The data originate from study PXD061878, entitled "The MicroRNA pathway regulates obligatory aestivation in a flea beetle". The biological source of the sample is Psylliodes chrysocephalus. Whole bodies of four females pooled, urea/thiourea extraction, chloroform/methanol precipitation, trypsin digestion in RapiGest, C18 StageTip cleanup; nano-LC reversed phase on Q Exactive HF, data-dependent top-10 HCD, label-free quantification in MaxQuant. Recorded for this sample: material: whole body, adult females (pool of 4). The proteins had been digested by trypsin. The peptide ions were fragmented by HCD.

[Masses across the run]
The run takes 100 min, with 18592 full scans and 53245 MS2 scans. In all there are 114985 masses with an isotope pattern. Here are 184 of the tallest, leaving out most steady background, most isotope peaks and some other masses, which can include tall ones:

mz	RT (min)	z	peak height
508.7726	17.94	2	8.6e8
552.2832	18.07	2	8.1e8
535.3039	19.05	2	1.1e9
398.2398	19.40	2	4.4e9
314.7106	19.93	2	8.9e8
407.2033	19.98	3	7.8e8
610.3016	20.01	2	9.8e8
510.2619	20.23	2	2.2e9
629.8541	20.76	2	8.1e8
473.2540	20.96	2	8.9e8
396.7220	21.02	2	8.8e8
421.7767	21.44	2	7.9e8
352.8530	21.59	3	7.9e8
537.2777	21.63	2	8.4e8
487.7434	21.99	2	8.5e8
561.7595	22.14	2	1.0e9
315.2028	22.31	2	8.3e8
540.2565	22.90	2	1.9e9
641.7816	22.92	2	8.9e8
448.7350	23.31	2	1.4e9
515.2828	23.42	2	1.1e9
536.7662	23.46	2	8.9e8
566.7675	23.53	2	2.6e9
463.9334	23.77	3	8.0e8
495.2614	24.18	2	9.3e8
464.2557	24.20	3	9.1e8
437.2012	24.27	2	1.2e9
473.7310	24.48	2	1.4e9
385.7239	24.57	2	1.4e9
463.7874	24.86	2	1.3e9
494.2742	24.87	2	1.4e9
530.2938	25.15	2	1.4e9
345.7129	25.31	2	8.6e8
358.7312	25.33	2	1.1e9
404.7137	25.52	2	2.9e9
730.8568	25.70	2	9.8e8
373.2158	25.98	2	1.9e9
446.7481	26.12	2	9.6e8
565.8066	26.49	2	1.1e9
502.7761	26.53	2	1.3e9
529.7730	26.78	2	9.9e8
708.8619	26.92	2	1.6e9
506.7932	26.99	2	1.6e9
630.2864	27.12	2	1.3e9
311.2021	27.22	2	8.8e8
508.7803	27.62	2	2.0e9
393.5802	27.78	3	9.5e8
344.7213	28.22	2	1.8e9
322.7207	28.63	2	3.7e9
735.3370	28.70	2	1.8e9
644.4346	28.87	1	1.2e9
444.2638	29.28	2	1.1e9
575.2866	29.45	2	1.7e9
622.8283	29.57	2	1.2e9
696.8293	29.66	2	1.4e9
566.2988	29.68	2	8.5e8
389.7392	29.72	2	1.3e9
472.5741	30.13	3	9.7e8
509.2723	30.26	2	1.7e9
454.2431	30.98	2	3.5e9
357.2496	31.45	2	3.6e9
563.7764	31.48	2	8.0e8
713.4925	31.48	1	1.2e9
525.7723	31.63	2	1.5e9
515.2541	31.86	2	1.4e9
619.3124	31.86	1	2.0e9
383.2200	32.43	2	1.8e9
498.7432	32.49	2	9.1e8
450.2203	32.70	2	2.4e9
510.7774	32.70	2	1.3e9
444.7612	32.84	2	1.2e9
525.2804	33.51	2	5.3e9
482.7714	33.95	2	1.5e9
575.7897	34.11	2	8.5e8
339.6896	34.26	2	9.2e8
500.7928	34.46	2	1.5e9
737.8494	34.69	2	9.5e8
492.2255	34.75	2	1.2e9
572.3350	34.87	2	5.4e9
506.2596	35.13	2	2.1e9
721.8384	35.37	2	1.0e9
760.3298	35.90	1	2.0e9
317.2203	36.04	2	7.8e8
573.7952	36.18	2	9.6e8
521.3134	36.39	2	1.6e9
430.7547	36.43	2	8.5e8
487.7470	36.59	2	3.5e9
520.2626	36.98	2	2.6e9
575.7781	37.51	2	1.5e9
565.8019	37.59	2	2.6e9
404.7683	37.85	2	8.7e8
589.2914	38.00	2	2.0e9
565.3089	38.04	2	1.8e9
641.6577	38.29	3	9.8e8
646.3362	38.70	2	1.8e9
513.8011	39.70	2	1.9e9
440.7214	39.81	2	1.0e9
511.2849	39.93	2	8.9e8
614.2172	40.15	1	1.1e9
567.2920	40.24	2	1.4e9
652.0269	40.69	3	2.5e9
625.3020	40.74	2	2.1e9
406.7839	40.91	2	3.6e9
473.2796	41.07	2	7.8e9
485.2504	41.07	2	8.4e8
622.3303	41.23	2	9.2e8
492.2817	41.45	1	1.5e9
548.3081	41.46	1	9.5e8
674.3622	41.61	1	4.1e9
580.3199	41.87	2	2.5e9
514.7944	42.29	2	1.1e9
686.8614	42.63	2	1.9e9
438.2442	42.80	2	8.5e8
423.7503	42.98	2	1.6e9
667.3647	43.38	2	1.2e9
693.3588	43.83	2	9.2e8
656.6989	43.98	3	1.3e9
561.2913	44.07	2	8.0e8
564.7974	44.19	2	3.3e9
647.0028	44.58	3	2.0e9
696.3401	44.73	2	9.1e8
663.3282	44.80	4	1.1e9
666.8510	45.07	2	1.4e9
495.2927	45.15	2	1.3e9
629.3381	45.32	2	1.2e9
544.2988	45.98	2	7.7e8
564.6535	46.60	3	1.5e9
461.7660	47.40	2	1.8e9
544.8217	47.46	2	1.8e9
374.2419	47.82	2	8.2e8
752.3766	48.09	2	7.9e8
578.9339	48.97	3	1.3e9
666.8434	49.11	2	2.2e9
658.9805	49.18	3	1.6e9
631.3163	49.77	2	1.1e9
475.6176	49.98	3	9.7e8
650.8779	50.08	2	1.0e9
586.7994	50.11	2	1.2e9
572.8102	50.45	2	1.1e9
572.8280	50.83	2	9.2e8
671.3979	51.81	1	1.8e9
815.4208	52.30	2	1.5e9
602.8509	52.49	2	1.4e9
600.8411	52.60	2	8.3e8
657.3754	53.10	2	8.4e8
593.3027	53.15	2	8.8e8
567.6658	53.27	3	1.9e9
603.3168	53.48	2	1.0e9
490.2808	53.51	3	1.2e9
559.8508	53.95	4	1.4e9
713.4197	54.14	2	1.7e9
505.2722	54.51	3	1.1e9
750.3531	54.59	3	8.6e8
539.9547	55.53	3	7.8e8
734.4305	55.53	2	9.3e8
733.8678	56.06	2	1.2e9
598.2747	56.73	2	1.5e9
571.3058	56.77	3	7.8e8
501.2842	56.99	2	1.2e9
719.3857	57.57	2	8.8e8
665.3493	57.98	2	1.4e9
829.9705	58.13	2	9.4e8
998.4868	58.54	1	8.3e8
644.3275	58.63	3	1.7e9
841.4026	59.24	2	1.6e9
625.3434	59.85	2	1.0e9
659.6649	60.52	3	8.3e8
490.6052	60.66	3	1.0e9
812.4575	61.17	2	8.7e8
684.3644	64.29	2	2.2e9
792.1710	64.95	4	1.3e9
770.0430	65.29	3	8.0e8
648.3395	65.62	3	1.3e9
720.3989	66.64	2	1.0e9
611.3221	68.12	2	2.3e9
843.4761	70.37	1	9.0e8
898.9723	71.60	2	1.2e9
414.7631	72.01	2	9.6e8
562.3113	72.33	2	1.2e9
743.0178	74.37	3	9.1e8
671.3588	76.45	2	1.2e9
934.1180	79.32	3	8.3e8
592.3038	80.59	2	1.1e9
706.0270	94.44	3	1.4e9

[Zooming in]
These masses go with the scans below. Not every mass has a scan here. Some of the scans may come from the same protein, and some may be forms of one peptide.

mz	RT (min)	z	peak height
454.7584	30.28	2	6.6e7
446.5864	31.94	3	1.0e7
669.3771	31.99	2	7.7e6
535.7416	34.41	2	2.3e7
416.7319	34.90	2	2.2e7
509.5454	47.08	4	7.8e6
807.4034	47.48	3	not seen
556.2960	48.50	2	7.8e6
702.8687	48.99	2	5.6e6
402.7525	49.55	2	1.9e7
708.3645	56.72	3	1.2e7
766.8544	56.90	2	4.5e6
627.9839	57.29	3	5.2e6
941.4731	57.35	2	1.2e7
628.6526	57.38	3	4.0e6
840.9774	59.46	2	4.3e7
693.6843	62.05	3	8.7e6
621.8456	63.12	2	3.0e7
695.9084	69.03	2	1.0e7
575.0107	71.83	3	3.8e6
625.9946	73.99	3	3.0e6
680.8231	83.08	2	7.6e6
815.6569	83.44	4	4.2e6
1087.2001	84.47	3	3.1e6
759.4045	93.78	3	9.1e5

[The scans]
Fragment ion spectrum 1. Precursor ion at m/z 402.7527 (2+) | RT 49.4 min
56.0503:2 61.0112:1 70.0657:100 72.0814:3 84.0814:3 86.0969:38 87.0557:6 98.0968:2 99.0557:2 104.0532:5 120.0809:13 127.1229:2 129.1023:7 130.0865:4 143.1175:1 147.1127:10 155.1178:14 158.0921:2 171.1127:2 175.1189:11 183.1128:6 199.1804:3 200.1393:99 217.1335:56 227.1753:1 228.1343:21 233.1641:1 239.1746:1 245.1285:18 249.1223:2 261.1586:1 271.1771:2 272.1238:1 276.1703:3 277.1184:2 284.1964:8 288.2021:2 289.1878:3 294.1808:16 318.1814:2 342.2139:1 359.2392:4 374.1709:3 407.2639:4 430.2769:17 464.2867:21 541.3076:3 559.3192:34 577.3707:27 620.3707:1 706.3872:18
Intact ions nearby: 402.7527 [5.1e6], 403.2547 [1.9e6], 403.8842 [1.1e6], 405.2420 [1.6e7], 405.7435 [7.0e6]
Peak assignments: 147.11 [y1 +K] | 407.26 [y3 +FL] | 464.29 [y4 +G] | 577.37 [y5 +L] | 289.19 [y5^2] | 228.13 [b2 +NI] | 129.10 [y1-H2O] | 130.09 [y1-NH3] | 87.06 [a1] | 200.14 [a2] | 143.12 [internal LG-CO] | 171.11 [internal LG] | 199.18 [internal IL-CO] | 227.18 [internal IL] | 233.16 [internal FL-CO] | 261.16 [internal FL] | 284.20 [internal ILG] | 318.18 [internal LGF] | 84.08 [immonium K-NH3] | 86.10 [immonium L/I] | 120.08 [immonium F]
Matches:
1. NILGFLK [45%]
2. NLLFIGK [40%]
3. NILGLFK [5%]
From: 1-phosphatidylinositol-3-phosphate 5-kinase (PSYICH_LOCUS163, A0A9P0CJI8), if the peptide is right

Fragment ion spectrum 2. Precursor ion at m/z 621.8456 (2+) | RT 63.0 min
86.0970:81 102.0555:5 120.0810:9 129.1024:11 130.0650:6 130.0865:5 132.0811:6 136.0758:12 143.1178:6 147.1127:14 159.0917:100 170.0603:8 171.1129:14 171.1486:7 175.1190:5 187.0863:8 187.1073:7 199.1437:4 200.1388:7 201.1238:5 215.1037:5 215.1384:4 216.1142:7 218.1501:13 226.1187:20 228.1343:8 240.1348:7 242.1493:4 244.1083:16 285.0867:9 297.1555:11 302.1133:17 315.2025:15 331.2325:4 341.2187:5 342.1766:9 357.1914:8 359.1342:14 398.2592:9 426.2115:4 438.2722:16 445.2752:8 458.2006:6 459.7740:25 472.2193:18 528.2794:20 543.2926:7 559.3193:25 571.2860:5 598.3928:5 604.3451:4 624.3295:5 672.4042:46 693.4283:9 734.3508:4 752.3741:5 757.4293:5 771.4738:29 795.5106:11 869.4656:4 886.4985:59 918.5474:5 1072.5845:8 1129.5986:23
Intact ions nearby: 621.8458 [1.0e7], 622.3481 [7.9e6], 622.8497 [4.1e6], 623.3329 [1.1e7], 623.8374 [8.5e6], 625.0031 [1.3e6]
Peak assignments: 147.11 [y1 +K] | 218.15 [y2 +A] | 331.23 [y3 +L] | 445.28 [y4 +N] | 559.32 [y5 +N] | 672.40 [y6 +I] | 771.47 [y7 +V] | 886.50 [y8 +D] | 1072.58 [y9 +W] | 1129.60 [y10 +G] | 171.11 [b2 +LG] | 357.19 [b3 +W] | 472.22 [b4 +D] | 571.29 [b5 +V] | 129.10 [y1-H2O] | 130.09 [y1-NH3] | 200.14 [y2-H2O] | 201.12 [y2-NH3] | 869.47 [y8-NH3] | 528.28 [y9-NH3^2] | 143.12 [a2] | 543.29 [a5] | 187.11 [internal DV-CO] | 215.10 [internal DV] | 216.11 [internal GW-CO] | 228.13 [internal IN] | 244.11 [internal GW] | 302.11 [internal WD] | 342.18 [internal INN] | 359.13 [internal GWD] | 458.20 [internal GWDV] | 86.10 [immonium L/I] | 159.09 [immonium W]
Matches:
1. LGWDVINNLAK [99%]
From: Lysosomal Pro-X carboxypeptidase (PSYICH_LOCUS14852, A0A9P0DCK7)

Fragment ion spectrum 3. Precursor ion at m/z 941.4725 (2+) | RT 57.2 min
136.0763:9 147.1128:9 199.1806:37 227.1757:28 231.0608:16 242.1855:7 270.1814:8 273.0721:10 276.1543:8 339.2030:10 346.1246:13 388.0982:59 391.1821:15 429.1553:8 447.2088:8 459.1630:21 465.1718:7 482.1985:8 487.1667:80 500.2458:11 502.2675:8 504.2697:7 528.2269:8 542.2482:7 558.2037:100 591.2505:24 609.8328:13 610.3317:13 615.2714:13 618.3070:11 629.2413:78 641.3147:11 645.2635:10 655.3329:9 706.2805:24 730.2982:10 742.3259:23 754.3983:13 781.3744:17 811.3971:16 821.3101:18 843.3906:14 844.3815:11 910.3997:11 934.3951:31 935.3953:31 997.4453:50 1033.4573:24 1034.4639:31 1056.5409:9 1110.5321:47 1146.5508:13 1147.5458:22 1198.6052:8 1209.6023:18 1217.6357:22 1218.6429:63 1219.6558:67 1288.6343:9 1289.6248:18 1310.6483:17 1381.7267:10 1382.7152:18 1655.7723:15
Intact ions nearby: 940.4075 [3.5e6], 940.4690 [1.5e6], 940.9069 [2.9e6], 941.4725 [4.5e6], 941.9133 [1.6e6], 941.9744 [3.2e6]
Peak assignments: 147.11 [y1 +K] | 276.15 [y2 +E] | 391.18 [y3 +D] | 504.27 [y4 +I] | 618.31 [y5 +N] | 781.37 [y6 +Y] | 997.45 [y8 +SE] | 1110.53 [y9 +L] | 1209.60 [y10 +V] | 1310.65 [y11 +T] | 1655.77 [y14 +TDE] | 227.18 [b2 +IL] | 655.33 [b6-H2O] | 754.40 [b7-H2O] | 199.18 [a2] | 346.12 [internal TDE] | 136.08 [immonium Y]
Matches:
1. ILTDETVLSEYNIDEK [99%]
From: UV excision repair protein RAD23 (PSYICH_LOCUS12371, A0A9P0D8S6)

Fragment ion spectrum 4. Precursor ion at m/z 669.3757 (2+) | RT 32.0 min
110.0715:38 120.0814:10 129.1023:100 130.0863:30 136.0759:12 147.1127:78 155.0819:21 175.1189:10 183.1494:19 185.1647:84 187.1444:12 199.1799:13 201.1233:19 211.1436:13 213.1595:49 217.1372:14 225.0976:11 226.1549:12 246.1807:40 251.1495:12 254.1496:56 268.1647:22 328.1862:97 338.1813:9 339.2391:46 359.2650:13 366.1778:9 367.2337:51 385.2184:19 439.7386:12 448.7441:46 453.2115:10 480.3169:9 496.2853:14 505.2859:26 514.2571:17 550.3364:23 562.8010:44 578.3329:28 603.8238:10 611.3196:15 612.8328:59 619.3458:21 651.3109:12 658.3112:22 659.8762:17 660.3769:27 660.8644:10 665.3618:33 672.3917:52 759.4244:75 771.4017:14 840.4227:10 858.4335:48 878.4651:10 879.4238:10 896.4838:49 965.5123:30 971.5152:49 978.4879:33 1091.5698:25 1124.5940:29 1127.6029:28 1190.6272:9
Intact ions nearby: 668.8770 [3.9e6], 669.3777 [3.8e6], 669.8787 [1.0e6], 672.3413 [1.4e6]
Peak assignments: 147.11 [y1 +K] | 385.22 [y3 +TH] | 658.31 [y6 +SAD] | 771.40 [y7 +I] | 858.43 [y8 +S] | 971.52 [y9 +I] | 1127.60 [y11 +GV] | 612.83 [y12^2 +P] | 211.14 [b2 +LP] | 268.16 [b3 +G] | 367.23 [b4 +V] | 480.32 [b5 +I] | 129.10 [y1-H2O] | 130.09 [y1-NH3] | 840.42 [y8-H2O] | 603.82 [y12-H2O^2] | 183.15 [a2] | 339.24 [a4] | 660.86 [precursor-NH3^2] | 254.15 [internal PGV] | 110.07 [immonium H]
Matches:
1. LPGVISISADTHK [99%]
From: sphinganine-1-phosphate aldolase (PSYICH_LOCUS7187, A0A9P0CQL3)
Further peaks fit a co-eluting peptide: VIDLHSPSEIVK/2 at m/z 668.88, with 213.16 [b2] | 246.18 [y2] | 328.19 [b3] | 359.27 [y3] | 578.33 [b5] | 665.36 [b6] | 672.39 [y6] | 759.42 [y7] | 896.48 [y8] | 978.49 [b9] | 1091.57 [b10] | 1124.59 [y10]

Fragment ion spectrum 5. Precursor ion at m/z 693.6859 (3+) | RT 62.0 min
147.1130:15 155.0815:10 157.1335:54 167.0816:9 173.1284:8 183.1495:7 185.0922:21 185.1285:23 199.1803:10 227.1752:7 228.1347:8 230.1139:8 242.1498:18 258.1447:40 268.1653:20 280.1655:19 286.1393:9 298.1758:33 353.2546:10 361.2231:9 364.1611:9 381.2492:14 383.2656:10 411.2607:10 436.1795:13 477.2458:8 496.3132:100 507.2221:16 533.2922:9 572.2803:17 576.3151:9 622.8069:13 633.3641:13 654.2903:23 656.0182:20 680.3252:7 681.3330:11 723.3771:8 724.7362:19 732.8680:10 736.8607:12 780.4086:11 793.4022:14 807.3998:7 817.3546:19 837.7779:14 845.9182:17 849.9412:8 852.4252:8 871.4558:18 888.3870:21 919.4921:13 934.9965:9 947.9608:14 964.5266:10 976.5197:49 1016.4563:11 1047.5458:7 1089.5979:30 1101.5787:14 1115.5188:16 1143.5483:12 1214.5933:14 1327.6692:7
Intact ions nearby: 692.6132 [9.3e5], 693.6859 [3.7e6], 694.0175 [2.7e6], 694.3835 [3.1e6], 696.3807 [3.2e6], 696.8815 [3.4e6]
Peak assignments: 147.11 [y1 +K] | 507.22 [y4 +AC[Carbamidomethyl]E] | 654.29 [y5 +F] | 817.35 [y6 +Y] | 888.39 [y7 +A] | 1016.46 [y8 +Q] | 1115.52 [y9 +V] | 1214.59 [y10 +V] | 1327.67 [y11 +L] | 732.87 [y12^2 +H] | 845.92 [y14^2 +PE] | 947.96 [y16^2 +GF] | 185.13 [b2 +AL] | 242.15 [b3 +G] | 964.53 [b9] | 258.14 [y2-H2O] | 157.13 [a2] | 364.16 [internal PEH] | 477.25 [internal PEHL] | 576.32 [internal PEHLV]
Matches:
1. ALGFPEHLVVQAYFAC[Carbamidomethyl]EK [99%]
From: UV excision repair protein RAD23 (PSYICH_LOCUS12371, A0A9P0D8S6)

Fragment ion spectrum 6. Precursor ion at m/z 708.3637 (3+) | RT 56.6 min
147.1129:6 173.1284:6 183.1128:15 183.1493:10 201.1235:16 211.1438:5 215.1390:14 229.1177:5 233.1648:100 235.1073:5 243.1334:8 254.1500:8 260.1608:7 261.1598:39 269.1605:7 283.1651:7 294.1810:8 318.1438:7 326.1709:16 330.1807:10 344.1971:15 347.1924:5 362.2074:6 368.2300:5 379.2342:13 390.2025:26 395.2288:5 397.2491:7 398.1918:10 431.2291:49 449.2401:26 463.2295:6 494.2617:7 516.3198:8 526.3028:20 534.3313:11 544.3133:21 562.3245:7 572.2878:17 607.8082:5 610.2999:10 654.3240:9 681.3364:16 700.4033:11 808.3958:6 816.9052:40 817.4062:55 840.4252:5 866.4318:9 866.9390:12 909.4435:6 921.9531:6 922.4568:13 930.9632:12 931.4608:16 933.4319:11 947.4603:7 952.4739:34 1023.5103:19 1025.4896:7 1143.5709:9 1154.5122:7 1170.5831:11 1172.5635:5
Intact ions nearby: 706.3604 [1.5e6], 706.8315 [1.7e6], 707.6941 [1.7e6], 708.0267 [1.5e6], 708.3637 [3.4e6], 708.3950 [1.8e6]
Peak assignments: 147.11 [y1 +K] | 294.18 [y2 +F] | 395.23 [y3 +T] | 952.47 [y9] | 1023.51 [y10 +A] | 1170.58 [y11 +F] | 654.32 [y12^2 +H] | 816.91 [y15^2 +PLD] | 866.43 [y16^2 +V] | 930.96 [y17^2 +E] | 261.16 [b2 +FI] | 390.20 [b3 +E] | 808.40 [y15-NH3^2] | 921.95 [y17-H2O^2] | 233.16 [a2] | 362.21 [a3] | 326.17 [internal EVP] | 463.23 [internal PLDH] | 610.30 [internal PLDHF] | 681.34 [internal PLDHFA] | 817.41 [y15^2 isotope] | 866.94 [y16^2 isotope] | 922.46 [y17-H2O^2 isotope] | 931.46 [y17^2 isotope]
Matches:
1. FIEVPLDHFAPSTGSQTFK at M+2 [99%]
From: Lysosomal Pro-X carboxypeptidase (PSYICH_LOCUS14852, A0A9P0DCK7)

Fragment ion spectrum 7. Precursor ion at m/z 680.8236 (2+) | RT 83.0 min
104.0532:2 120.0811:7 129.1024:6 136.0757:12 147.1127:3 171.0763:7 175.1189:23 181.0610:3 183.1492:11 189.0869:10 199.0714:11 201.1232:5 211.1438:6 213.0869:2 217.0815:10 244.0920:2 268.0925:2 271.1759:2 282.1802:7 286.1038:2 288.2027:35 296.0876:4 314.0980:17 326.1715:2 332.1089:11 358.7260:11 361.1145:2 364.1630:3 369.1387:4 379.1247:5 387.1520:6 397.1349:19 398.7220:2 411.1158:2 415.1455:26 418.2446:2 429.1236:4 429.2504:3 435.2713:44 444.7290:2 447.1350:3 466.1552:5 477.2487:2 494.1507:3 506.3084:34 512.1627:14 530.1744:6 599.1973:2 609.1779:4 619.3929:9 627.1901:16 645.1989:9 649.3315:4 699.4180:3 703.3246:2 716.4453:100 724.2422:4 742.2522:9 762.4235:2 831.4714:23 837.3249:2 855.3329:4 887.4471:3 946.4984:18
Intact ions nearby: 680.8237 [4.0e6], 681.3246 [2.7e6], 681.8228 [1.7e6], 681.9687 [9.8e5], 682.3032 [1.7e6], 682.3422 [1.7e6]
Peak assignments: 175.12 [y1 +R] | 288.20 [y2 +L] | 435.27 [y3 +F] | 506.31 [y4 +A] | 619.39 [y5 +L] | 716.45 [y6 +P] | 358.73 [y6^2] | 831.47 [y7 +D] | 946.50 [y8 +D] | 199.07 [b2 +[Gln->pyro-Glu]-QS] | 314.10 [b3 +D] | 415.15 [b4 +T] | 530.17 [b5 +D] | 645.20 [b6 +D] | 742.25 [b7 +P] | 855.33 [b8 +L] | 271.18 [y2-NH3] | 418.24 [y3-NH3] | 699.42 [y6-NH3] | 181.06 [b2-H2O] | 296.09 [b3-H2O] | 397.13 [b4-H2O] | 512.16 [b5-H2O] | 627.19 [b6-H2O] | 724.24 [b7-H2O] | 837.32 [b8-H2O] | 171.08 [a2] | 286.10 [a3] | 387.15 [a4] | 183.15 [internal PL-CO] | 189.09 [internal DT-CO] | 211.14 [internal PL] | 213.09 [internal DP] | 217.08 [internal DT] | 282.18 [internal PLA] | 326.17 [internal DPL] | 332.11 [internal DTD] | 429.25 [internal PLAF] | 447.14 [internal DTDD] | 120.08 [immonium F]
Matches:
1. [Gln->pyro-Glu]-QSDTDDPLAFLR [99%]
From: UV excision repair protein RAD23 (PSYICH_LOCUS12371, A0A9P0D8S6)
Further peaks fit a co-eluting peptide: SPTSTTQLAVAYVSATSSAMITALGC[Carbamidomethyl]K/4 at m/z 679.84, with 147.11 [y1] | 364.16 [y3] | 477.25 [y4] | 649.33 [y6] | 703.32 [b7] | 887.45 [b9]

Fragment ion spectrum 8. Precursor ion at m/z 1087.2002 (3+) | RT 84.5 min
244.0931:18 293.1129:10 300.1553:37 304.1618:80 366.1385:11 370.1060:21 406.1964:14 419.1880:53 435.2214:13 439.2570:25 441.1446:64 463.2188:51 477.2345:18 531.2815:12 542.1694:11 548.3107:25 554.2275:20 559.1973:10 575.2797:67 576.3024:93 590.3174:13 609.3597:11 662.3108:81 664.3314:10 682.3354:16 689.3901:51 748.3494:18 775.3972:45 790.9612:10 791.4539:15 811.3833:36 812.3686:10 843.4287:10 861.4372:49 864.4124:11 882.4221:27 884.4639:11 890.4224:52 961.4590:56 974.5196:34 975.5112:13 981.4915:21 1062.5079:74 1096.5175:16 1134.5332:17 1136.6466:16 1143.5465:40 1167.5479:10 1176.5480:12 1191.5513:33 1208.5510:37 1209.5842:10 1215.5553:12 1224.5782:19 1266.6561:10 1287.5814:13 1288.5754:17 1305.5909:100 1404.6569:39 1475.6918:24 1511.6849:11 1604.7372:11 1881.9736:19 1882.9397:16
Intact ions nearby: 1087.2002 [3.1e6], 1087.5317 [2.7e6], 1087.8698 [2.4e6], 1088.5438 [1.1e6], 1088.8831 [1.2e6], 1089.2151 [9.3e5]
Peak assignments: 304.16 [y2 +ER] | 419.19 [y3 +D] | 575.28 [y5 +GV] | 662.31 [y6 +S] | 775.40 [y7 +L] | 890.42 [y8 +D] | 961.46 [y9 +A] | 1062.51 [y10 +T] | 1191.55 [y11 +E] | 1305.59 [y12 +N] | 1404.66 [y13 +V] | 1475.69 [y14 +A] | 1604.74 [y15 +E] | 1143.55 [y21^2] | 300.16 [b3 +AVE] | 463.22 [b4 +Y] | 576.30 [b5 +L] | 689.39 [b6 +I] | 861.44 [b8 +N[Deamidated]G] | 974.52 [b9 +I] | 1287.58 [y12-H2O] | 1288.58 [y12-NH3] | 1134.53 [y21-H2O^2] | 843.43 [b8-H2O] | 435.22 [a4] | 548.31 [a5] | 244.09 [internal DQ] | 293.11 [internal EY] | 406.20 [internal EYL] | 439.26 [internal PLLD]
Matches:
1. AVEYLIN[Deamidated]GIPLLDDQEAVNETADLSGVDER [95%]
From: UV excision repair protein RAD23 (PSYICH_LOCUS12371, A0A9P0D8S6)

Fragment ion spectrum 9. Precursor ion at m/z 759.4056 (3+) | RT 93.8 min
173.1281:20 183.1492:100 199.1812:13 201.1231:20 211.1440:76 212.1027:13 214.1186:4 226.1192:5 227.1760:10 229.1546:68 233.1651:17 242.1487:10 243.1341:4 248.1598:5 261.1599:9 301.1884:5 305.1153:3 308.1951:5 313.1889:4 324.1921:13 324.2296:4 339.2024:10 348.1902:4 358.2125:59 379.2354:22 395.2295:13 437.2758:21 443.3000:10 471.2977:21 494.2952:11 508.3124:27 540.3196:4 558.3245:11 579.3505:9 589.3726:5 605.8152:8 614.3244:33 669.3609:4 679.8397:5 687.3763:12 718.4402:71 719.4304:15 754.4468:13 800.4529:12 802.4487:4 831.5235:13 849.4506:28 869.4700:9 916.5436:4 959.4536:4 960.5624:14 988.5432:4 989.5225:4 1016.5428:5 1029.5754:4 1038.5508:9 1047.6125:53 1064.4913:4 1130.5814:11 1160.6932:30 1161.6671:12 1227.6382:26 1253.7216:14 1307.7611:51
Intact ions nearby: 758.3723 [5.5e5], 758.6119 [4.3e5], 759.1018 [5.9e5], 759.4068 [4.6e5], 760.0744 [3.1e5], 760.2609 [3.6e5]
Peak assignments: 494.30 [y4] | 754.45 [y6 +FL] | 869.47 [y7 +D] | 1016.54 [y8 +F] | 1130.58 [y9 +N] | 1227.64 [y10 +P] | 614.32 [y10^2] | 679.84 [y11^2 +M] | 1038.55 [y18^2] | 201.12 [b2 +SL] | 395.23 [b4 +PP] | 508.31 [b5 +L] | 579.35 [b6 +A] | 589.37 [y5-H2O] | 605.82 [y10-NH3^2] | 173.13 [a2] | 308.20 [internal LPP] | 348.19 [internal FLS] | 379.24 [internal PPLA]
Matches:
1. SLPPLAPLEMPNFDFLSFIK [99%]
From: Nuclear receptor-binding factor 2 MIT domain-containing protein (PSYICH_LOCUS7434, A0A9P0CUL9)

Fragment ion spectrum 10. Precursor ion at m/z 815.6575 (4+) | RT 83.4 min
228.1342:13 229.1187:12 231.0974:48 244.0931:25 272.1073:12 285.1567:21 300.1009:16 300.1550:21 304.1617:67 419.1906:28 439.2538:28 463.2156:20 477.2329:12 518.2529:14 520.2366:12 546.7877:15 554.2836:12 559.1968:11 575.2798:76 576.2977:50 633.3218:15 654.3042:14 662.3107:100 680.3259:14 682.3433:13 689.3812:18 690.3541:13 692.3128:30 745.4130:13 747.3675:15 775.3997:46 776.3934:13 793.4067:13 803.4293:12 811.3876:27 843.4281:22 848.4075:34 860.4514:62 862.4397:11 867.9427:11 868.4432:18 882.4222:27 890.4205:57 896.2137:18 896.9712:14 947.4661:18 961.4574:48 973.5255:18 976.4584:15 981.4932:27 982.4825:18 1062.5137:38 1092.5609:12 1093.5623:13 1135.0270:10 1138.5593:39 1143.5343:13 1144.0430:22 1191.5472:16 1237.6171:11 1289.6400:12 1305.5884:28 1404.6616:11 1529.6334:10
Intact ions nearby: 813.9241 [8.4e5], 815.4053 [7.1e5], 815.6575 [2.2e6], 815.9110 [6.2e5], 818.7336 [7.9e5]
Peak assignments: 304.16 [y2 +ER] | 419.19 [y3 +D] | 518.25 [y4 +V] | 575.28 [y5 +G] | 662.31 [y6 +S] | 775.40 [y7 +L] | 890.42 [y8 +D] | 961.46 [y9 +A] | 1062.51 [y10 +T] | 1191.55 [y11 +E] | 1305.59 [y12 +N] | 1404.66 [y13 +V] | 1143.53 [y21^2] | 300.16 [b3 +AVE] | 463.22 [b4 +Y] | 576.30 [b5 +L] | 689.38 [b6 +I] | 803.43 [b7 +N] | 860.45 [b8 +G] | 973.53 [b9 +I] | 1135.03 [y21-NH3^2] | 843.43 [b8-NH3] | 228.13 [internal IN] | 229.12 [internal VE] | 231.10 [internal ET] | 244.09 [internal DQ] | 285.16 [internal ING] | 439.25 [internal PLLD] | 554.28 [internal PLLDD] | 682.34 [internal PLLDDQ] | 1144.04 [y21^2 isotope]
Matches:
1. AVEYLINGIPLLDDQEAVNETADLSGVDER at M+1 [99%]
From: UV excision repair protein RAD23 (PSYICH_LOCUS12371, A0A9P0D8S6)

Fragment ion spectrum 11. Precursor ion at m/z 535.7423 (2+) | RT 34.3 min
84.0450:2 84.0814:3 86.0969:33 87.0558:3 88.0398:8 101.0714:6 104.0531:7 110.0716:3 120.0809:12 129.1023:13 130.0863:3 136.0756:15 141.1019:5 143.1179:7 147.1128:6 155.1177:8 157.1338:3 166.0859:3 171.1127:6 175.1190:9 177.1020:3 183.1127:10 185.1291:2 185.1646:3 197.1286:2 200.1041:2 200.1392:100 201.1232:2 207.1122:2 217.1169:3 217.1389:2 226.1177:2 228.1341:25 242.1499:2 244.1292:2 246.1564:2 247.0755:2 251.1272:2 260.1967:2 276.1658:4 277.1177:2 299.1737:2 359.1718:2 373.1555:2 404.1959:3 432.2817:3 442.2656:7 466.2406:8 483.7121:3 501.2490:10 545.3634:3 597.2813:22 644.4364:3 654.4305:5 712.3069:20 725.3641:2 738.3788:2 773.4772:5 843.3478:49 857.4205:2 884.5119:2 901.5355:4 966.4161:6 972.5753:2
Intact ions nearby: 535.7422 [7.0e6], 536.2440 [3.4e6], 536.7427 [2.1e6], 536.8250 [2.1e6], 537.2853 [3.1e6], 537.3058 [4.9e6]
Peak assignments: 175.12 [y1 +R] | 246.16 [y2 +A] | 466.24 [y4 +GY] | 597.28 [y5 +M] | 712.31 [y6 +D] | 843.35 [y7 +M] | 228.13 [b2 +NI] | 359.17 [b3 +M] | 87.06 [a1] | 200.14 [a2] | 247.08 [internal MD] | 86.10 [immonium L/I] | 88.04 [immonium D] | 104.05 [immonium M] | 136.08 [immonium Y]
Matches:
1. NIMDMGYAR [99%]
From: UV excision repair protein RAD23 (PSYICH_LOCUS12371, A0A9P0D8S6)

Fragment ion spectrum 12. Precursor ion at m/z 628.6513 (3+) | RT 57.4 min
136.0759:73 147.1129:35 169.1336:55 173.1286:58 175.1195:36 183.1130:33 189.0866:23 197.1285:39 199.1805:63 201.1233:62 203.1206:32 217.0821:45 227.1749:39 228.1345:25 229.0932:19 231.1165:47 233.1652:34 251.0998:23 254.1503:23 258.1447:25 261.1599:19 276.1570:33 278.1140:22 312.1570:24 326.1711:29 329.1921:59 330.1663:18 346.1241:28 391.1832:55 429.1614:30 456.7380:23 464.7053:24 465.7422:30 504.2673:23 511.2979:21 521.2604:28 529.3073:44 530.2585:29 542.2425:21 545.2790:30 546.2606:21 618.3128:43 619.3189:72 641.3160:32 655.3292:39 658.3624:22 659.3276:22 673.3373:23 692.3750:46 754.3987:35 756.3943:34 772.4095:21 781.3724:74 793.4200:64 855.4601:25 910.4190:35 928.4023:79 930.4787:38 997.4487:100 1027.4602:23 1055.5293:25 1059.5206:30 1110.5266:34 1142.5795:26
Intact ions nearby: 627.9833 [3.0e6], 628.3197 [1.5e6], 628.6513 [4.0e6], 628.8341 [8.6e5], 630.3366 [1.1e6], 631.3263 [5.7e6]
Peak assignments: 147.11 [y1 +K] | 276.16 [y2 +E] | 391.18 [y3 +D] | 504.27 [y4 +I] | 618.31 [y5 +N] | 781.37 [y6 +Y] | 910.42 [y7 +E] | 997.45 [y8 +S] | 1110.53 [y9 +L] | 227.17 [b2 +IL] | 673.34 [b6] | 772.41 [b7 +V] | 258.14 [y2-H2O] | 655.33 [b6-H2O] | 754.40 [b7-H2O] | 199.18 [a2] | 312.16 [internal LTD-H2O] | 330.17 [internal LTD] | 346.12 [internal TDE] | 136.08 [immonium Y] | 619.32 [y5 isotope]
Matches:
1. ILTDETVLSEYNIDEK at M+2 [99%]
From: UV excision repair protein RAD23 (PSYICH_LOCUS12371, A0A9P0D8S6)

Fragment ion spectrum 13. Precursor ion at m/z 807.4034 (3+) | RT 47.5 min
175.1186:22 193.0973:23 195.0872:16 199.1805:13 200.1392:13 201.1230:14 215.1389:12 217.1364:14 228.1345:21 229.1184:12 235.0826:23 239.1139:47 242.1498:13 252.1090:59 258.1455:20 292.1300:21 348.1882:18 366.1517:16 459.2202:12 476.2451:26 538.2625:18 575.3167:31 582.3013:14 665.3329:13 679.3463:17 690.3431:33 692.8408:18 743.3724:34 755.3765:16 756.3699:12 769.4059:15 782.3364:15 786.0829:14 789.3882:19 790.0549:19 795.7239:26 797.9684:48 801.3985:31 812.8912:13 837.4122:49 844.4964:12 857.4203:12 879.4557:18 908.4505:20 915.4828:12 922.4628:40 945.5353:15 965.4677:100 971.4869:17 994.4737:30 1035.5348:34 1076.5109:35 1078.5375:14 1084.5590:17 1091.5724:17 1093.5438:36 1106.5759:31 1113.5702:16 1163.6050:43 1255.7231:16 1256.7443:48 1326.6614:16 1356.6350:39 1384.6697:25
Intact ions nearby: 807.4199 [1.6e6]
Peak assignments: 175.12 [y1 +R] | 879.46 [y7] | 994.47 [y8 +D] | 1093.54 [y9 +V] | 1384.67 [y12 +PGH] | 692.84 [y12^2] | 743.37 [y13^2 +T] | 857.42 [y15^2 +ID] | 1084.56 [y19^2] | 252.11 [b2 +NH] | 366.15 [b3 +N] | 1035.53 [b9] | 1326.66 [b12 +PGH] | 1076.51 [y9-NH3] | 235.08 [b2-NH3] | 459.22 [b8-NH3^2] | 801.40 [precursor-NH3^3] | 348.19 [internal FTV]
Matches:
1. NHNINIIDTPGHVDFTVEVER at M+1 [90%]
From: Elongation factor G, mitochondrial (PSYICH_LOCUS13301, A0A9P0DBA2)

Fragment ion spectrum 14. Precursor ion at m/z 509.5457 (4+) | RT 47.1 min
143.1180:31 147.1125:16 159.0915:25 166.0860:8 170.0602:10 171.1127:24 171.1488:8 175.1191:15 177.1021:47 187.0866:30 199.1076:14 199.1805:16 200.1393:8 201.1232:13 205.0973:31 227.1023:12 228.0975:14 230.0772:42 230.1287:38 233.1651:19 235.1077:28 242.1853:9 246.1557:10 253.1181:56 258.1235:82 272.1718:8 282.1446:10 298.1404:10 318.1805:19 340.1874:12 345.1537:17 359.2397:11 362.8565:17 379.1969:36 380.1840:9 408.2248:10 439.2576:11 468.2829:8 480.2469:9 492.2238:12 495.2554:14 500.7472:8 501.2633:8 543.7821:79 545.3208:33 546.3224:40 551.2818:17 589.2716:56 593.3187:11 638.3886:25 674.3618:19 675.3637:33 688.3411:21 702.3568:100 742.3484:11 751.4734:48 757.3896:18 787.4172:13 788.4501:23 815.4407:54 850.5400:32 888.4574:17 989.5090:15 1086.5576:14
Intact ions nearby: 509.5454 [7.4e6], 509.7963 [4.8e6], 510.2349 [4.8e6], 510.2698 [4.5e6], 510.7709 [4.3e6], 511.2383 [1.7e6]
Peak assignments: 147.11 [y1 +K] | 480.25 [y4 +AFD] | 551.28 [y5 +A] | 688.34 [y6 +H] | 787.42 [y7 +V] | 888.46 [y8 +T] | 989.51 [y9 +T] | 495.26 [y9^2] | 1086.56 [y10 +P] | 543.78 [y10^2] | 362.86 [y10^3] | 593.32 [y11^2 +V] | 171.11 [b2 +GI] | 638.39 [b6] | 751.47 [b7 +I] | 850.54 [b8 +V] | 143.12 [a2] | 340.19 [internal PEI] | 439.26 [internal PEIV] | 468.28 [internal IKPE]
Matches:
1. GIIKPEIVVPTTVHAAFDK [99%]
From: sphinganine-1-phosphate aldolase (PSYICH_LOCUS7187, A0A9P0CQL3)

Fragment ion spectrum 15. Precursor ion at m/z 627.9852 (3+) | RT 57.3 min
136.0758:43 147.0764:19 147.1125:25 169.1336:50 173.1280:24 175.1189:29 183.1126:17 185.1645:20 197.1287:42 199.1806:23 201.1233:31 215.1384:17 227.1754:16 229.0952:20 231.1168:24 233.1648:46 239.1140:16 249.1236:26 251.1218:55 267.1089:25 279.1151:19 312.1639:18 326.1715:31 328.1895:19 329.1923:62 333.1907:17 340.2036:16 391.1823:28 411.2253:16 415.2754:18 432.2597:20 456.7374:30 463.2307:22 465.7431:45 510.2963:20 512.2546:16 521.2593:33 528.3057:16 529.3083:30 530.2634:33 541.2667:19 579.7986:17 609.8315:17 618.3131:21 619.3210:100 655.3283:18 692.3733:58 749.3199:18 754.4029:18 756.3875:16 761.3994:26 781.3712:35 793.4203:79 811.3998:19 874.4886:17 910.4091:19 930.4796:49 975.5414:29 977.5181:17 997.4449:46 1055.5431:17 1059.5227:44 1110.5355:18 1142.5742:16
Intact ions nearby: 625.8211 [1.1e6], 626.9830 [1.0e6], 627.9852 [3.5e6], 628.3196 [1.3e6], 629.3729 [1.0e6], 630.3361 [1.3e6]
Same neutral mass as scan 3, in a different charge state and at about the same time. The peaks in common include that scan's b2, y1, y3, y5, y6, y8 and y9.
Peak assignments: 147.11 [y1 +K] | 391.18 [y3 +DE] | 618.31 [y5 +NI] | 781.37 [y6 +Y] | 910.41 [y7 +E] | 997.44 [y8 +S] | 1110.54 [y9 +L] | 227.18 [b2 +IL] | 655.33 [b6-H2O] | 754.40 [b7-H2O] | 199.18 [a2] | 136.08 [immonium Y]
Matches:
1. ILTDETVLSEYNIDEK [99%]
From: UV excision repair protein RAD23 (PSYICH_LOCUS12371, A0A9P0D8S6)

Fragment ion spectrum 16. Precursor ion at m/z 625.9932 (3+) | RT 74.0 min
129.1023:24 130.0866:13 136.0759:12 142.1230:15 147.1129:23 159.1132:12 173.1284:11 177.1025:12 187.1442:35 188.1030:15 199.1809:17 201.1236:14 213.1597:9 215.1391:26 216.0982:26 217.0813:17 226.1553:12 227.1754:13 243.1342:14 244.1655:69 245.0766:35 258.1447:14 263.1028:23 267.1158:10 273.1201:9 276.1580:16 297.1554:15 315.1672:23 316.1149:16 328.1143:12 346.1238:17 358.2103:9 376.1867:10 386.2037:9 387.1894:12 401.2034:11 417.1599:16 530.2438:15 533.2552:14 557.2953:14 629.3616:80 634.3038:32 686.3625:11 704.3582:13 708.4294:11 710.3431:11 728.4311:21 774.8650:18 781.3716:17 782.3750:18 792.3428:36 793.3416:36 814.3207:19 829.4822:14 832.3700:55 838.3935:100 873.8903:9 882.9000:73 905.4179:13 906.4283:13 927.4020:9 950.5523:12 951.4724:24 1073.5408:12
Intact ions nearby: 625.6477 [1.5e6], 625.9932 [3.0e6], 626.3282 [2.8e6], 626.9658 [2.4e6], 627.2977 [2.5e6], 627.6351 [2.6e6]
Peak assignments: 147.11 [y1 +K] | 244.17 [y2 +P] | 629.36 [y6] | 728.43 [y7 +V] | 829.48 [y8 +T] | 1073.54 [y10 +DE] | 216.10 [b2 +NT] | 315.17 [b3 +V] | 557.30 [b5 +LE] | 704.36 [b6 +F] | 129.10 [y1-H2O] | 130.09 [y1-NH3] | 226.16 [y2-H2O] | 297.16 [b3-H2O] | 188.10 [a2] | 258.14 [internal TVG] | 273.12 [internal GTN] | 328.11 [internal DET-H2O] | 346.12 [internal DET] | 376.19 [internal EFV] | 386.20 [internal GTNI] | 387.19 [internal ETVG]
Matches:
1. NTVLEFVDETVGTNIPK [99%]
From: Elongation factor G, mitochondrial (PSYICH_LOCUS13301, A0A9P0DBA2)

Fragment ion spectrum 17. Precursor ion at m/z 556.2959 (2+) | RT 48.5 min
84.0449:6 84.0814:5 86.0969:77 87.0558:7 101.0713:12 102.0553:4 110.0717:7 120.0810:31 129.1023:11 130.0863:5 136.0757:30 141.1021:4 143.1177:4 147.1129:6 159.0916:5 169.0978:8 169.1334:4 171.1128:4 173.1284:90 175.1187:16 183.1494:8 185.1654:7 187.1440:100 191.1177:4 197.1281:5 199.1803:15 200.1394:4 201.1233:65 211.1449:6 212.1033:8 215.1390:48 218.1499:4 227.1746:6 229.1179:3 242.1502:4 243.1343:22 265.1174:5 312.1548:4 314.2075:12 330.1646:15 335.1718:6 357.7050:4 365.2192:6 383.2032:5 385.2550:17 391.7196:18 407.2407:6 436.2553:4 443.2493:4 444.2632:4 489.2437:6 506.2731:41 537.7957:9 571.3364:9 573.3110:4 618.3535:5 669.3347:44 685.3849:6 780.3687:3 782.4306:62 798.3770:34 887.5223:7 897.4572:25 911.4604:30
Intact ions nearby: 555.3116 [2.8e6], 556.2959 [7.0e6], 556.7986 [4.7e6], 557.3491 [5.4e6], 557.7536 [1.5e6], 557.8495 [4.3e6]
Peak assignments: 175.12 [y1 +R] | 385.26 [y3 +PL] | 571.34 [y4 +W] | 685.38 [y5 +N] | 782.43 [y6 +P] | 391.72 [y6^2] | 897.46 [y7 +D] | 215.14 [b2 +TL] | 330.16 [b3 +D] | 383.20 [y6-NH3^2] | 197.13 [b2-H2O] | 312.15 [b3-H2O] | 187.14 [a2] | 86.10 [immonium L/I] | 87.06 [immonium N] | 159.09 [immonium W]
Matches:
1. TLDPNWPLR [90%]
From: Lysosomal Pro-X carboxypeptidase (PSYICH_LOCUS14852, A0A9P0DCK7)

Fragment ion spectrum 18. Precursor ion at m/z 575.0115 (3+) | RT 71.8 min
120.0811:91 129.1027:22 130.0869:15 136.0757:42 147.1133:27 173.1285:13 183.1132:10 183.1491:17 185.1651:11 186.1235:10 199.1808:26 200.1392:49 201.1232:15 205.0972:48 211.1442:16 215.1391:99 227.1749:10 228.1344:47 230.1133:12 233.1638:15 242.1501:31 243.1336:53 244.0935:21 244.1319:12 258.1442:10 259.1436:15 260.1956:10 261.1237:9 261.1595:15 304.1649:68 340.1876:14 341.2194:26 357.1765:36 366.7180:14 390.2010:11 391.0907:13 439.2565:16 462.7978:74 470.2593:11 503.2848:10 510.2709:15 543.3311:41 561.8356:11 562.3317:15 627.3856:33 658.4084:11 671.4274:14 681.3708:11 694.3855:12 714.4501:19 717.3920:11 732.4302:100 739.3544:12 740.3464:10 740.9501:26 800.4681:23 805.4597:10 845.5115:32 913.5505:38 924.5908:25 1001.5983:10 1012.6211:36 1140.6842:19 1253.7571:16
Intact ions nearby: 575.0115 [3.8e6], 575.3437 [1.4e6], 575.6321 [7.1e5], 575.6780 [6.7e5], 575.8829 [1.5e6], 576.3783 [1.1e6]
Peak assignments: 147.11 [y1 +K] | 260.20 [y2 +L] | 543.33 [y4 +PW] | 671.43 [y5 +K] | 800.47 [y6 +E] | 913.55 [y7 +I] | 1012.62 [y8 +V] | 1140.68 [y9 +Q] | 1253.76 [y10 +L] | 627.39 [y10^2] | 740.95 [y12^2 +NI] | 805.46 [y13^2 +E] | 243.13 [b2 +LE] | 357.18 [b3 +N] | 470.26 [b4 +I] | 732.43 [b12^2] | 129.10 [y1-H2O] | 130.09 [y1-NH3] | 561.84 [y9-H2O^2] | 562.33 [y9-NH3^2] | 694.39 [b6-NH3] | 215.14 [a2] | 341.22 [internal NIL]
Matches:
1. LENILQVIEKPWLK [99%]
From: Uncharacterized protein (PSYICH_LOCUS2386, A0A9P0G994)

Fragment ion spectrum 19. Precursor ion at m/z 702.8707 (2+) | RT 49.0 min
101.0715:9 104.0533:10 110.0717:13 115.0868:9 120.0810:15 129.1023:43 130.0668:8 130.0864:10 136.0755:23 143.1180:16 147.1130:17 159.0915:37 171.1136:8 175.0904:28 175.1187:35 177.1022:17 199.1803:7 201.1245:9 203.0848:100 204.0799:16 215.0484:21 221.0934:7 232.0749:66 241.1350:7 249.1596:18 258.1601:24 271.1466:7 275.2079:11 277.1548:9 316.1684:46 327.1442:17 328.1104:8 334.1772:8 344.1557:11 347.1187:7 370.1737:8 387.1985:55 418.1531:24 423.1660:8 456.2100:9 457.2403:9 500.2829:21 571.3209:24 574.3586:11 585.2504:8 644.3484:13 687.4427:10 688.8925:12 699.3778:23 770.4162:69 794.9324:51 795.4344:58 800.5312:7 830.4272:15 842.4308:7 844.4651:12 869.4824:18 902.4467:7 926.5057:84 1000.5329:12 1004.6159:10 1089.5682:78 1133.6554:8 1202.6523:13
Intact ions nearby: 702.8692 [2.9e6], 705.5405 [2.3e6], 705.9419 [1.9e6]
Peak assignments: 175.12 [y1 +R] | 387.20 [y3 +PD] | 500.28 [y4 +L] | 571.32 [y5 +A] | 699.38 [y6 +Q] | 770.42 [y7 +A] | 869.48 [y8 +V] | 926.51 [y9 +G] | 1089.57 [y10 +Y] | 1202.65 [y11 +I] | 203.08 [b2 +MA] | 316.17 [b3 +I] | 370.17 [y3-NH3] | 1000.53 [b10-H2O] | 175.09 [a2] | 143.12 [internal VA-CO] | 171.11 [internal VA] | 221.09 [internal YG] | 249.16 [internal IY-CO] | 277.15 [internal IY] | 334.18 [internal IYG] | 101.07 [immonium Q] | 104.05 [immonium M] | 136.08 [immonium Y]
Matches:
1. MAIYGVAQALPDR [99%]
From: sphinganine-1-phosphate aldolase (PSYICH_LOCUS7187, A0A9P0CQL3)

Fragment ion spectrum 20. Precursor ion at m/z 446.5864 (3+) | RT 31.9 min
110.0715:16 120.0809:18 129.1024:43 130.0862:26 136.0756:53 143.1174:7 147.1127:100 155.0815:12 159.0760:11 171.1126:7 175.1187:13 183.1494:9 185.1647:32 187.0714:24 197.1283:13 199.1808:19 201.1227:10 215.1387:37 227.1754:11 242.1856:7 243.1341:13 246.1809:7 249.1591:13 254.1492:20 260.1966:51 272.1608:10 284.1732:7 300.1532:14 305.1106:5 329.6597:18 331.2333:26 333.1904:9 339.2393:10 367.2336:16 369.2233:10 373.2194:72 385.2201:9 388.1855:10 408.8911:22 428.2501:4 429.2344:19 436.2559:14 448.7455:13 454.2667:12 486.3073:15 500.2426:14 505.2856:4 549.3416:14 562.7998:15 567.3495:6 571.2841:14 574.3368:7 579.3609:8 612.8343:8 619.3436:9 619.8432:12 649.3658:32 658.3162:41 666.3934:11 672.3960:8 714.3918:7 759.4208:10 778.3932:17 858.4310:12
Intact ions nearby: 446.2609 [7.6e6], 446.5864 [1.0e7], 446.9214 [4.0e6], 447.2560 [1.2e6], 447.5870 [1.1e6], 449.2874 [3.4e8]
The same neutral mass as scan 4, at another charge and at about the same time. The peaks in common include that scan's b4, y1, y3, y6, y8 and y12^2.
Peak assignments: 147.11 [y1 +K] | 284.17 [y2 +H] | 385.22 [y3 +T] | 500.24 [y4 +D] | 571.28 [y5 +A] | 658.32 [y6 +S] | 329.66 [y6^2] | 858.43 [y8 +SI] | 612.83 [y12^2] | 408.89 [y12^3] | 367.23 [b4] | 567.35 [b6 +IS] | 129.10 [y1-H2O] | 130.09 [y1-NH3] | 549.34 [b6-H2O] | 183.15 [a2] | 339.24 [a4] | 254.15 [internal PGV] | 272.16 [internal ISA] | 454.27 [internal PGVIS] | 110.07 [immonium H]
Matches:
1. LPGVISISADTHK [99%]
From: sphinganine-1-phosphate aldolase (PSYICH_LOCUS7187, A0A9P0CQL3)

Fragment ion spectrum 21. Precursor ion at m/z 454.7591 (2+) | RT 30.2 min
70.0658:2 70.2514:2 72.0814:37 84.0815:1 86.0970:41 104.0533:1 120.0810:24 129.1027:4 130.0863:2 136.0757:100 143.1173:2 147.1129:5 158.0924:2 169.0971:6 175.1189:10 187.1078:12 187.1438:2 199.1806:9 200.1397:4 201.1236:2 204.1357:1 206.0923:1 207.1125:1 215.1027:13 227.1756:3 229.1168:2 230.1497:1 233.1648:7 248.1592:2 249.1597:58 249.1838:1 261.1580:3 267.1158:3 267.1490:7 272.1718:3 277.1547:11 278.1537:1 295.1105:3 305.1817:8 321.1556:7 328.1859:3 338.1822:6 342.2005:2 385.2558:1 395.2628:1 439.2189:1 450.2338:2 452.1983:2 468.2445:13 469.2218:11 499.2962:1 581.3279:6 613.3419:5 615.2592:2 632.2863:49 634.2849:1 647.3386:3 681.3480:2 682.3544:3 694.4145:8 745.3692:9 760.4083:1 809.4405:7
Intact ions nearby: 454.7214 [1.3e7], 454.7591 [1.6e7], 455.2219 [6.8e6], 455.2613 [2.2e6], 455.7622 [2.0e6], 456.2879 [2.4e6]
Peak assignments: none
Matches: no reliable match

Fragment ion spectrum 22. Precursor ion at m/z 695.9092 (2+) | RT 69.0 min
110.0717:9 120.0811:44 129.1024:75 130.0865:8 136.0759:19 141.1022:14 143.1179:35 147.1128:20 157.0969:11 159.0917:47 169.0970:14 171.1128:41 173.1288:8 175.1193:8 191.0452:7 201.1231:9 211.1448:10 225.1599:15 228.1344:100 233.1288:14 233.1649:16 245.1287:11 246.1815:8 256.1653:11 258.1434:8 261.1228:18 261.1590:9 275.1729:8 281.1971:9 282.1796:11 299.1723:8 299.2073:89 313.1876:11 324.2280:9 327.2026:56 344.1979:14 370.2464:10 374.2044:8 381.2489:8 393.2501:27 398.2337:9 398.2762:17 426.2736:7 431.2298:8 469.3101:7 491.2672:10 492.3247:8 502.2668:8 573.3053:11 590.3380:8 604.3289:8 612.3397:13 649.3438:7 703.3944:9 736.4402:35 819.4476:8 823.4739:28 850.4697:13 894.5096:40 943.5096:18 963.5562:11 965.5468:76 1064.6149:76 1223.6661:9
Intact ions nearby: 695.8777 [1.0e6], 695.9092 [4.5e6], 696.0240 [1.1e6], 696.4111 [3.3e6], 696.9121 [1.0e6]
Peak assignments: 147.11 [y1 +K] | 246.18 [y2 +V] | 393.25 [y3 +F] | 736.44 [y6 +PFV] | 823.47 [y7 +S] | 894.51 [y8 +A] | 965.55 [y9 +A] | 1064.61 [y10 +V] | 171.11 [b2 +GL] | 228.13 [b3 +G] | 327.20 [b4 +V] | 426.27 [b5 +V] | 129.10 [y1-H2O] | 130.09 [y1-NH3] | 143.12 [a2] | 299.21 [a4] | 398.28 [a5] | 157.10 [internal GV] | 245.13 [internal PF] | 256.17 [internal GVV] | 344.20 [internal PFV] | 431.23 [internal SPFV] | 491.27 [internal PFVF] | 590.34 [internal PFVFV] | 120.08 [immonium F]
Matches:
1. GLGVVAASPFVFVK [99%]
From: sphinganine-1-phosphate aldolase (PSYICH_LOCUS7187, A0A9P0CQL3)

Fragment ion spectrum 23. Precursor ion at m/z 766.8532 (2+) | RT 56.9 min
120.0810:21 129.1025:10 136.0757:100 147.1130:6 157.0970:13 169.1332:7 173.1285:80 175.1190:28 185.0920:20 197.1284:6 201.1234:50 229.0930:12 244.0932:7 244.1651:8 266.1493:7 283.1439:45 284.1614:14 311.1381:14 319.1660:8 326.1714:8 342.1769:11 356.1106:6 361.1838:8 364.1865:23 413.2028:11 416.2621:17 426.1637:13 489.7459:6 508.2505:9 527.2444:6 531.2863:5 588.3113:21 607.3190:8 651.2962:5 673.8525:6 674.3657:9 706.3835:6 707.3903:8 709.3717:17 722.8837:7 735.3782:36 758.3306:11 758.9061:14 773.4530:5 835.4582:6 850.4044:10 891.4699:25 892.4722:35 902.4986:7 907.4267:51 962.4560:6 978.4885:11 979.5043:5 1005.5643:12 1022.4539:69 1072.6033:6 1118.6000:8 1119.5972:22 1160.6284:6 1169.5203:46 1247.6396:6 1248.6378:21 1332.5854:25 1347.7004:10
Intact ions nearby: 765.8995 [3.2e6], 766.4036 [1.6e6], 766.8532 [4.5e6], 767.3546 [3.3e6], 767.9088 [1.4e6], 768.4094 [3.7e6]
Peak assignments: 175.12 [y1 +R] | 416.26 [y3 +QI] | 531.29 [y4 +D] | 588.31 [y5 +G] | 735.38 [y6 +F] | 850.40 [y7 +D] | 907.43 [y8 +G] | 1022.45 [y9 +D] | 1169.52 [y10 +F] | 1332.59 [y11 +Y] | 201.12 [b2 +SI] | 364.19 [b3 +Y] | 173.13 [a2] | 244.09 [internal DQ] | 283.14 [internal YF-CO] | 311.14 [internal YF] | 426.16 [internal YFD] | 120.08 [immonium F] | 136.08 [immonium Y]
Matches:
1. SIYFDGDFGDQIR [99%]
From: Elongation factor G, mitochondrial (PSYICH_LOCUS13301, A0A9P0DBA2)

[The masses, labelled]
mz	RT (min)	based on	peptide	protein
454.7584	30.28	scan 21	unknown	-
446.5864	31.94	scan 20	LPGVISISADTHK	sphinganine-1-phosphate aldolase (A0A9P0CQL3)
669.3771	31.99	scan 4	LPGVISISADTHK	sphinganine-1-phosphate aldolase (A0A9P0CQL3)
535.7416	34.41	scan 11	NIMDMGYAR	UV excision repair protein RAD23 (A0A9P0D8S6)
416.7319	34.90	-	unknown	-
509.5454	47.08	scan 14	GIIKPEIVVPTTVHAAFDK	sphinganine-1-phosphate aldolase (A0A9P0CQL3)
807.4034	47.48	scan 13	NHNINIIDTPGHVDFTVEVER at M+1	Elongation factor G, mitochondrial (A0A9P0DBA2)
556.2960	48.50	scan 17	TLDPNWPLR	Lysosomal Pro-X carboxypeptidase (A0A9P0DCK7)
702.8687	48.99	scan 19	MAIYGVAQALPDR	sphinganine-1-phosphate aldolase (A0A9P0CQL3)
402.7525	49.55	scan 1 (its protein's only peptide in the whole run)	NILGFLK (only a guess)	1-phosphatidylinositol-3-phosphate 5-kinase (A0A9P0CJI8), if the peptide is right (rests on one peptide)
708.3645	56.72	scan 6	FIEVPLDHFAPSTGSQTFK at M+2	Lysosomal Pro-X carboxypeptidase (A0A9P0DCK7)
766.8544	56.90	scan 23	SIYFDGDFGDQIR	Elongation factor G, mitochondrial (A0A9P0DBA2)
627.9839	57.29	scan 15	ILTDETVLSEYNIDEK	UV excision repair protein RAD23 (A0A9P0D8S6)
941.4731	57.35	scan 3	ILTDETVLSEYNIDEK	UV excision repair protein RAD23 (A0A9P0D8S6)
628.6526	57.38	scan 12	ILTDETVLSEYNIDEK at M+2	UV excision repair protein RAD23 (A0A9P0D8S6)
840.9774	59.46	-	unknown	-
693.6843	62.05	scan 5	ALGFPEHLVVQAYFAC[Carbamidomethyl]EK	UV excision repair protein RAD23 (A0A9P0D8S6)
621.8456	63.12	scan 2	LGWDVINNLAK	Lysosomal Pro-X carboxypeptidase (A0A9P0DCK7)
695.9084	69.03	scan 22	GLGVVAASPFVFVK	sphinganine-1-phosphate aldolase (A0A9P0CQL3)
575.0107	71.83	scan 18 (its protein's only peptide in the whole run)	LENILQVIEKPWLK	Uncharacterized protein (A0A9P0G994) (rests on one peptide)
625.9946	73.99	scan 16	NTVLEFVDETVGTNIPK	Elongation factor G, mitochondrial (A0A9P0DBA2)
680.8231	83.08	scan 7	[Gln->pyro-Glu]-QSDTDDPLAFLR	UV excision repair protein RAD23 (A0A9P0D8S6)
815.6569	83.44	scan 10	AVEYLINGIPLLDDQEAVNETADLSGVDER at M+1	UV excision repair protein RAD23 (A0A9P0D8S6)
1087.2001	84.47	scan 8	AVEYLIN[Deamidated]GIPLLDDQEAVNETADLSGVDER	UV excision repair protein RAD23 (A0A9P0D8S6)
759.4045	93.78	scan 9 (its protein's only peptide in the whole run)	SLPPLAPLEMPNFDFLSFIK	Nuclear receptor-binding factor 2 MIT domain-containing protein (A0A9P0CUL9) (rests on one peptide)

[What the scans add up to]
- Scans 2, 6 and 17: 3 peptides of Lysosomal Pro-X carboxypeptidase (PSYICH_LOCUS14852, A0A9P0DCK7). These scans cover residues 38-56, 231-241 and 394-402 of its 481 residues.
- Scans 3, 5, 7, 8, 10, 11, 12 and 15: 5 peptides of UV excision repair protein RAD23 (PSYICH_LOCUS12371, A0A9P0D8S6). These scans cover residues 51-66, 150-158, 175-216 and 315-332 of its 348 residues.
- Scans 4, 14, 19, 20 and 22: 4 peptides of sphinganine-1-phosphate aldolase (PSYICH_LOCUS7187, A0A9P0CQL3). These scans cover residues 2-15, 219-237, 331-343 and 513-525 of its 547 residues.
- Scans 13, 16 and 23: 3 peptides of Elongation factor G, mitochondrial (PSYICH_LOCUS13301, A0A9P0DBA2). These scans cover residues 106-126, 215-227 and 555-571 of its 743 residues.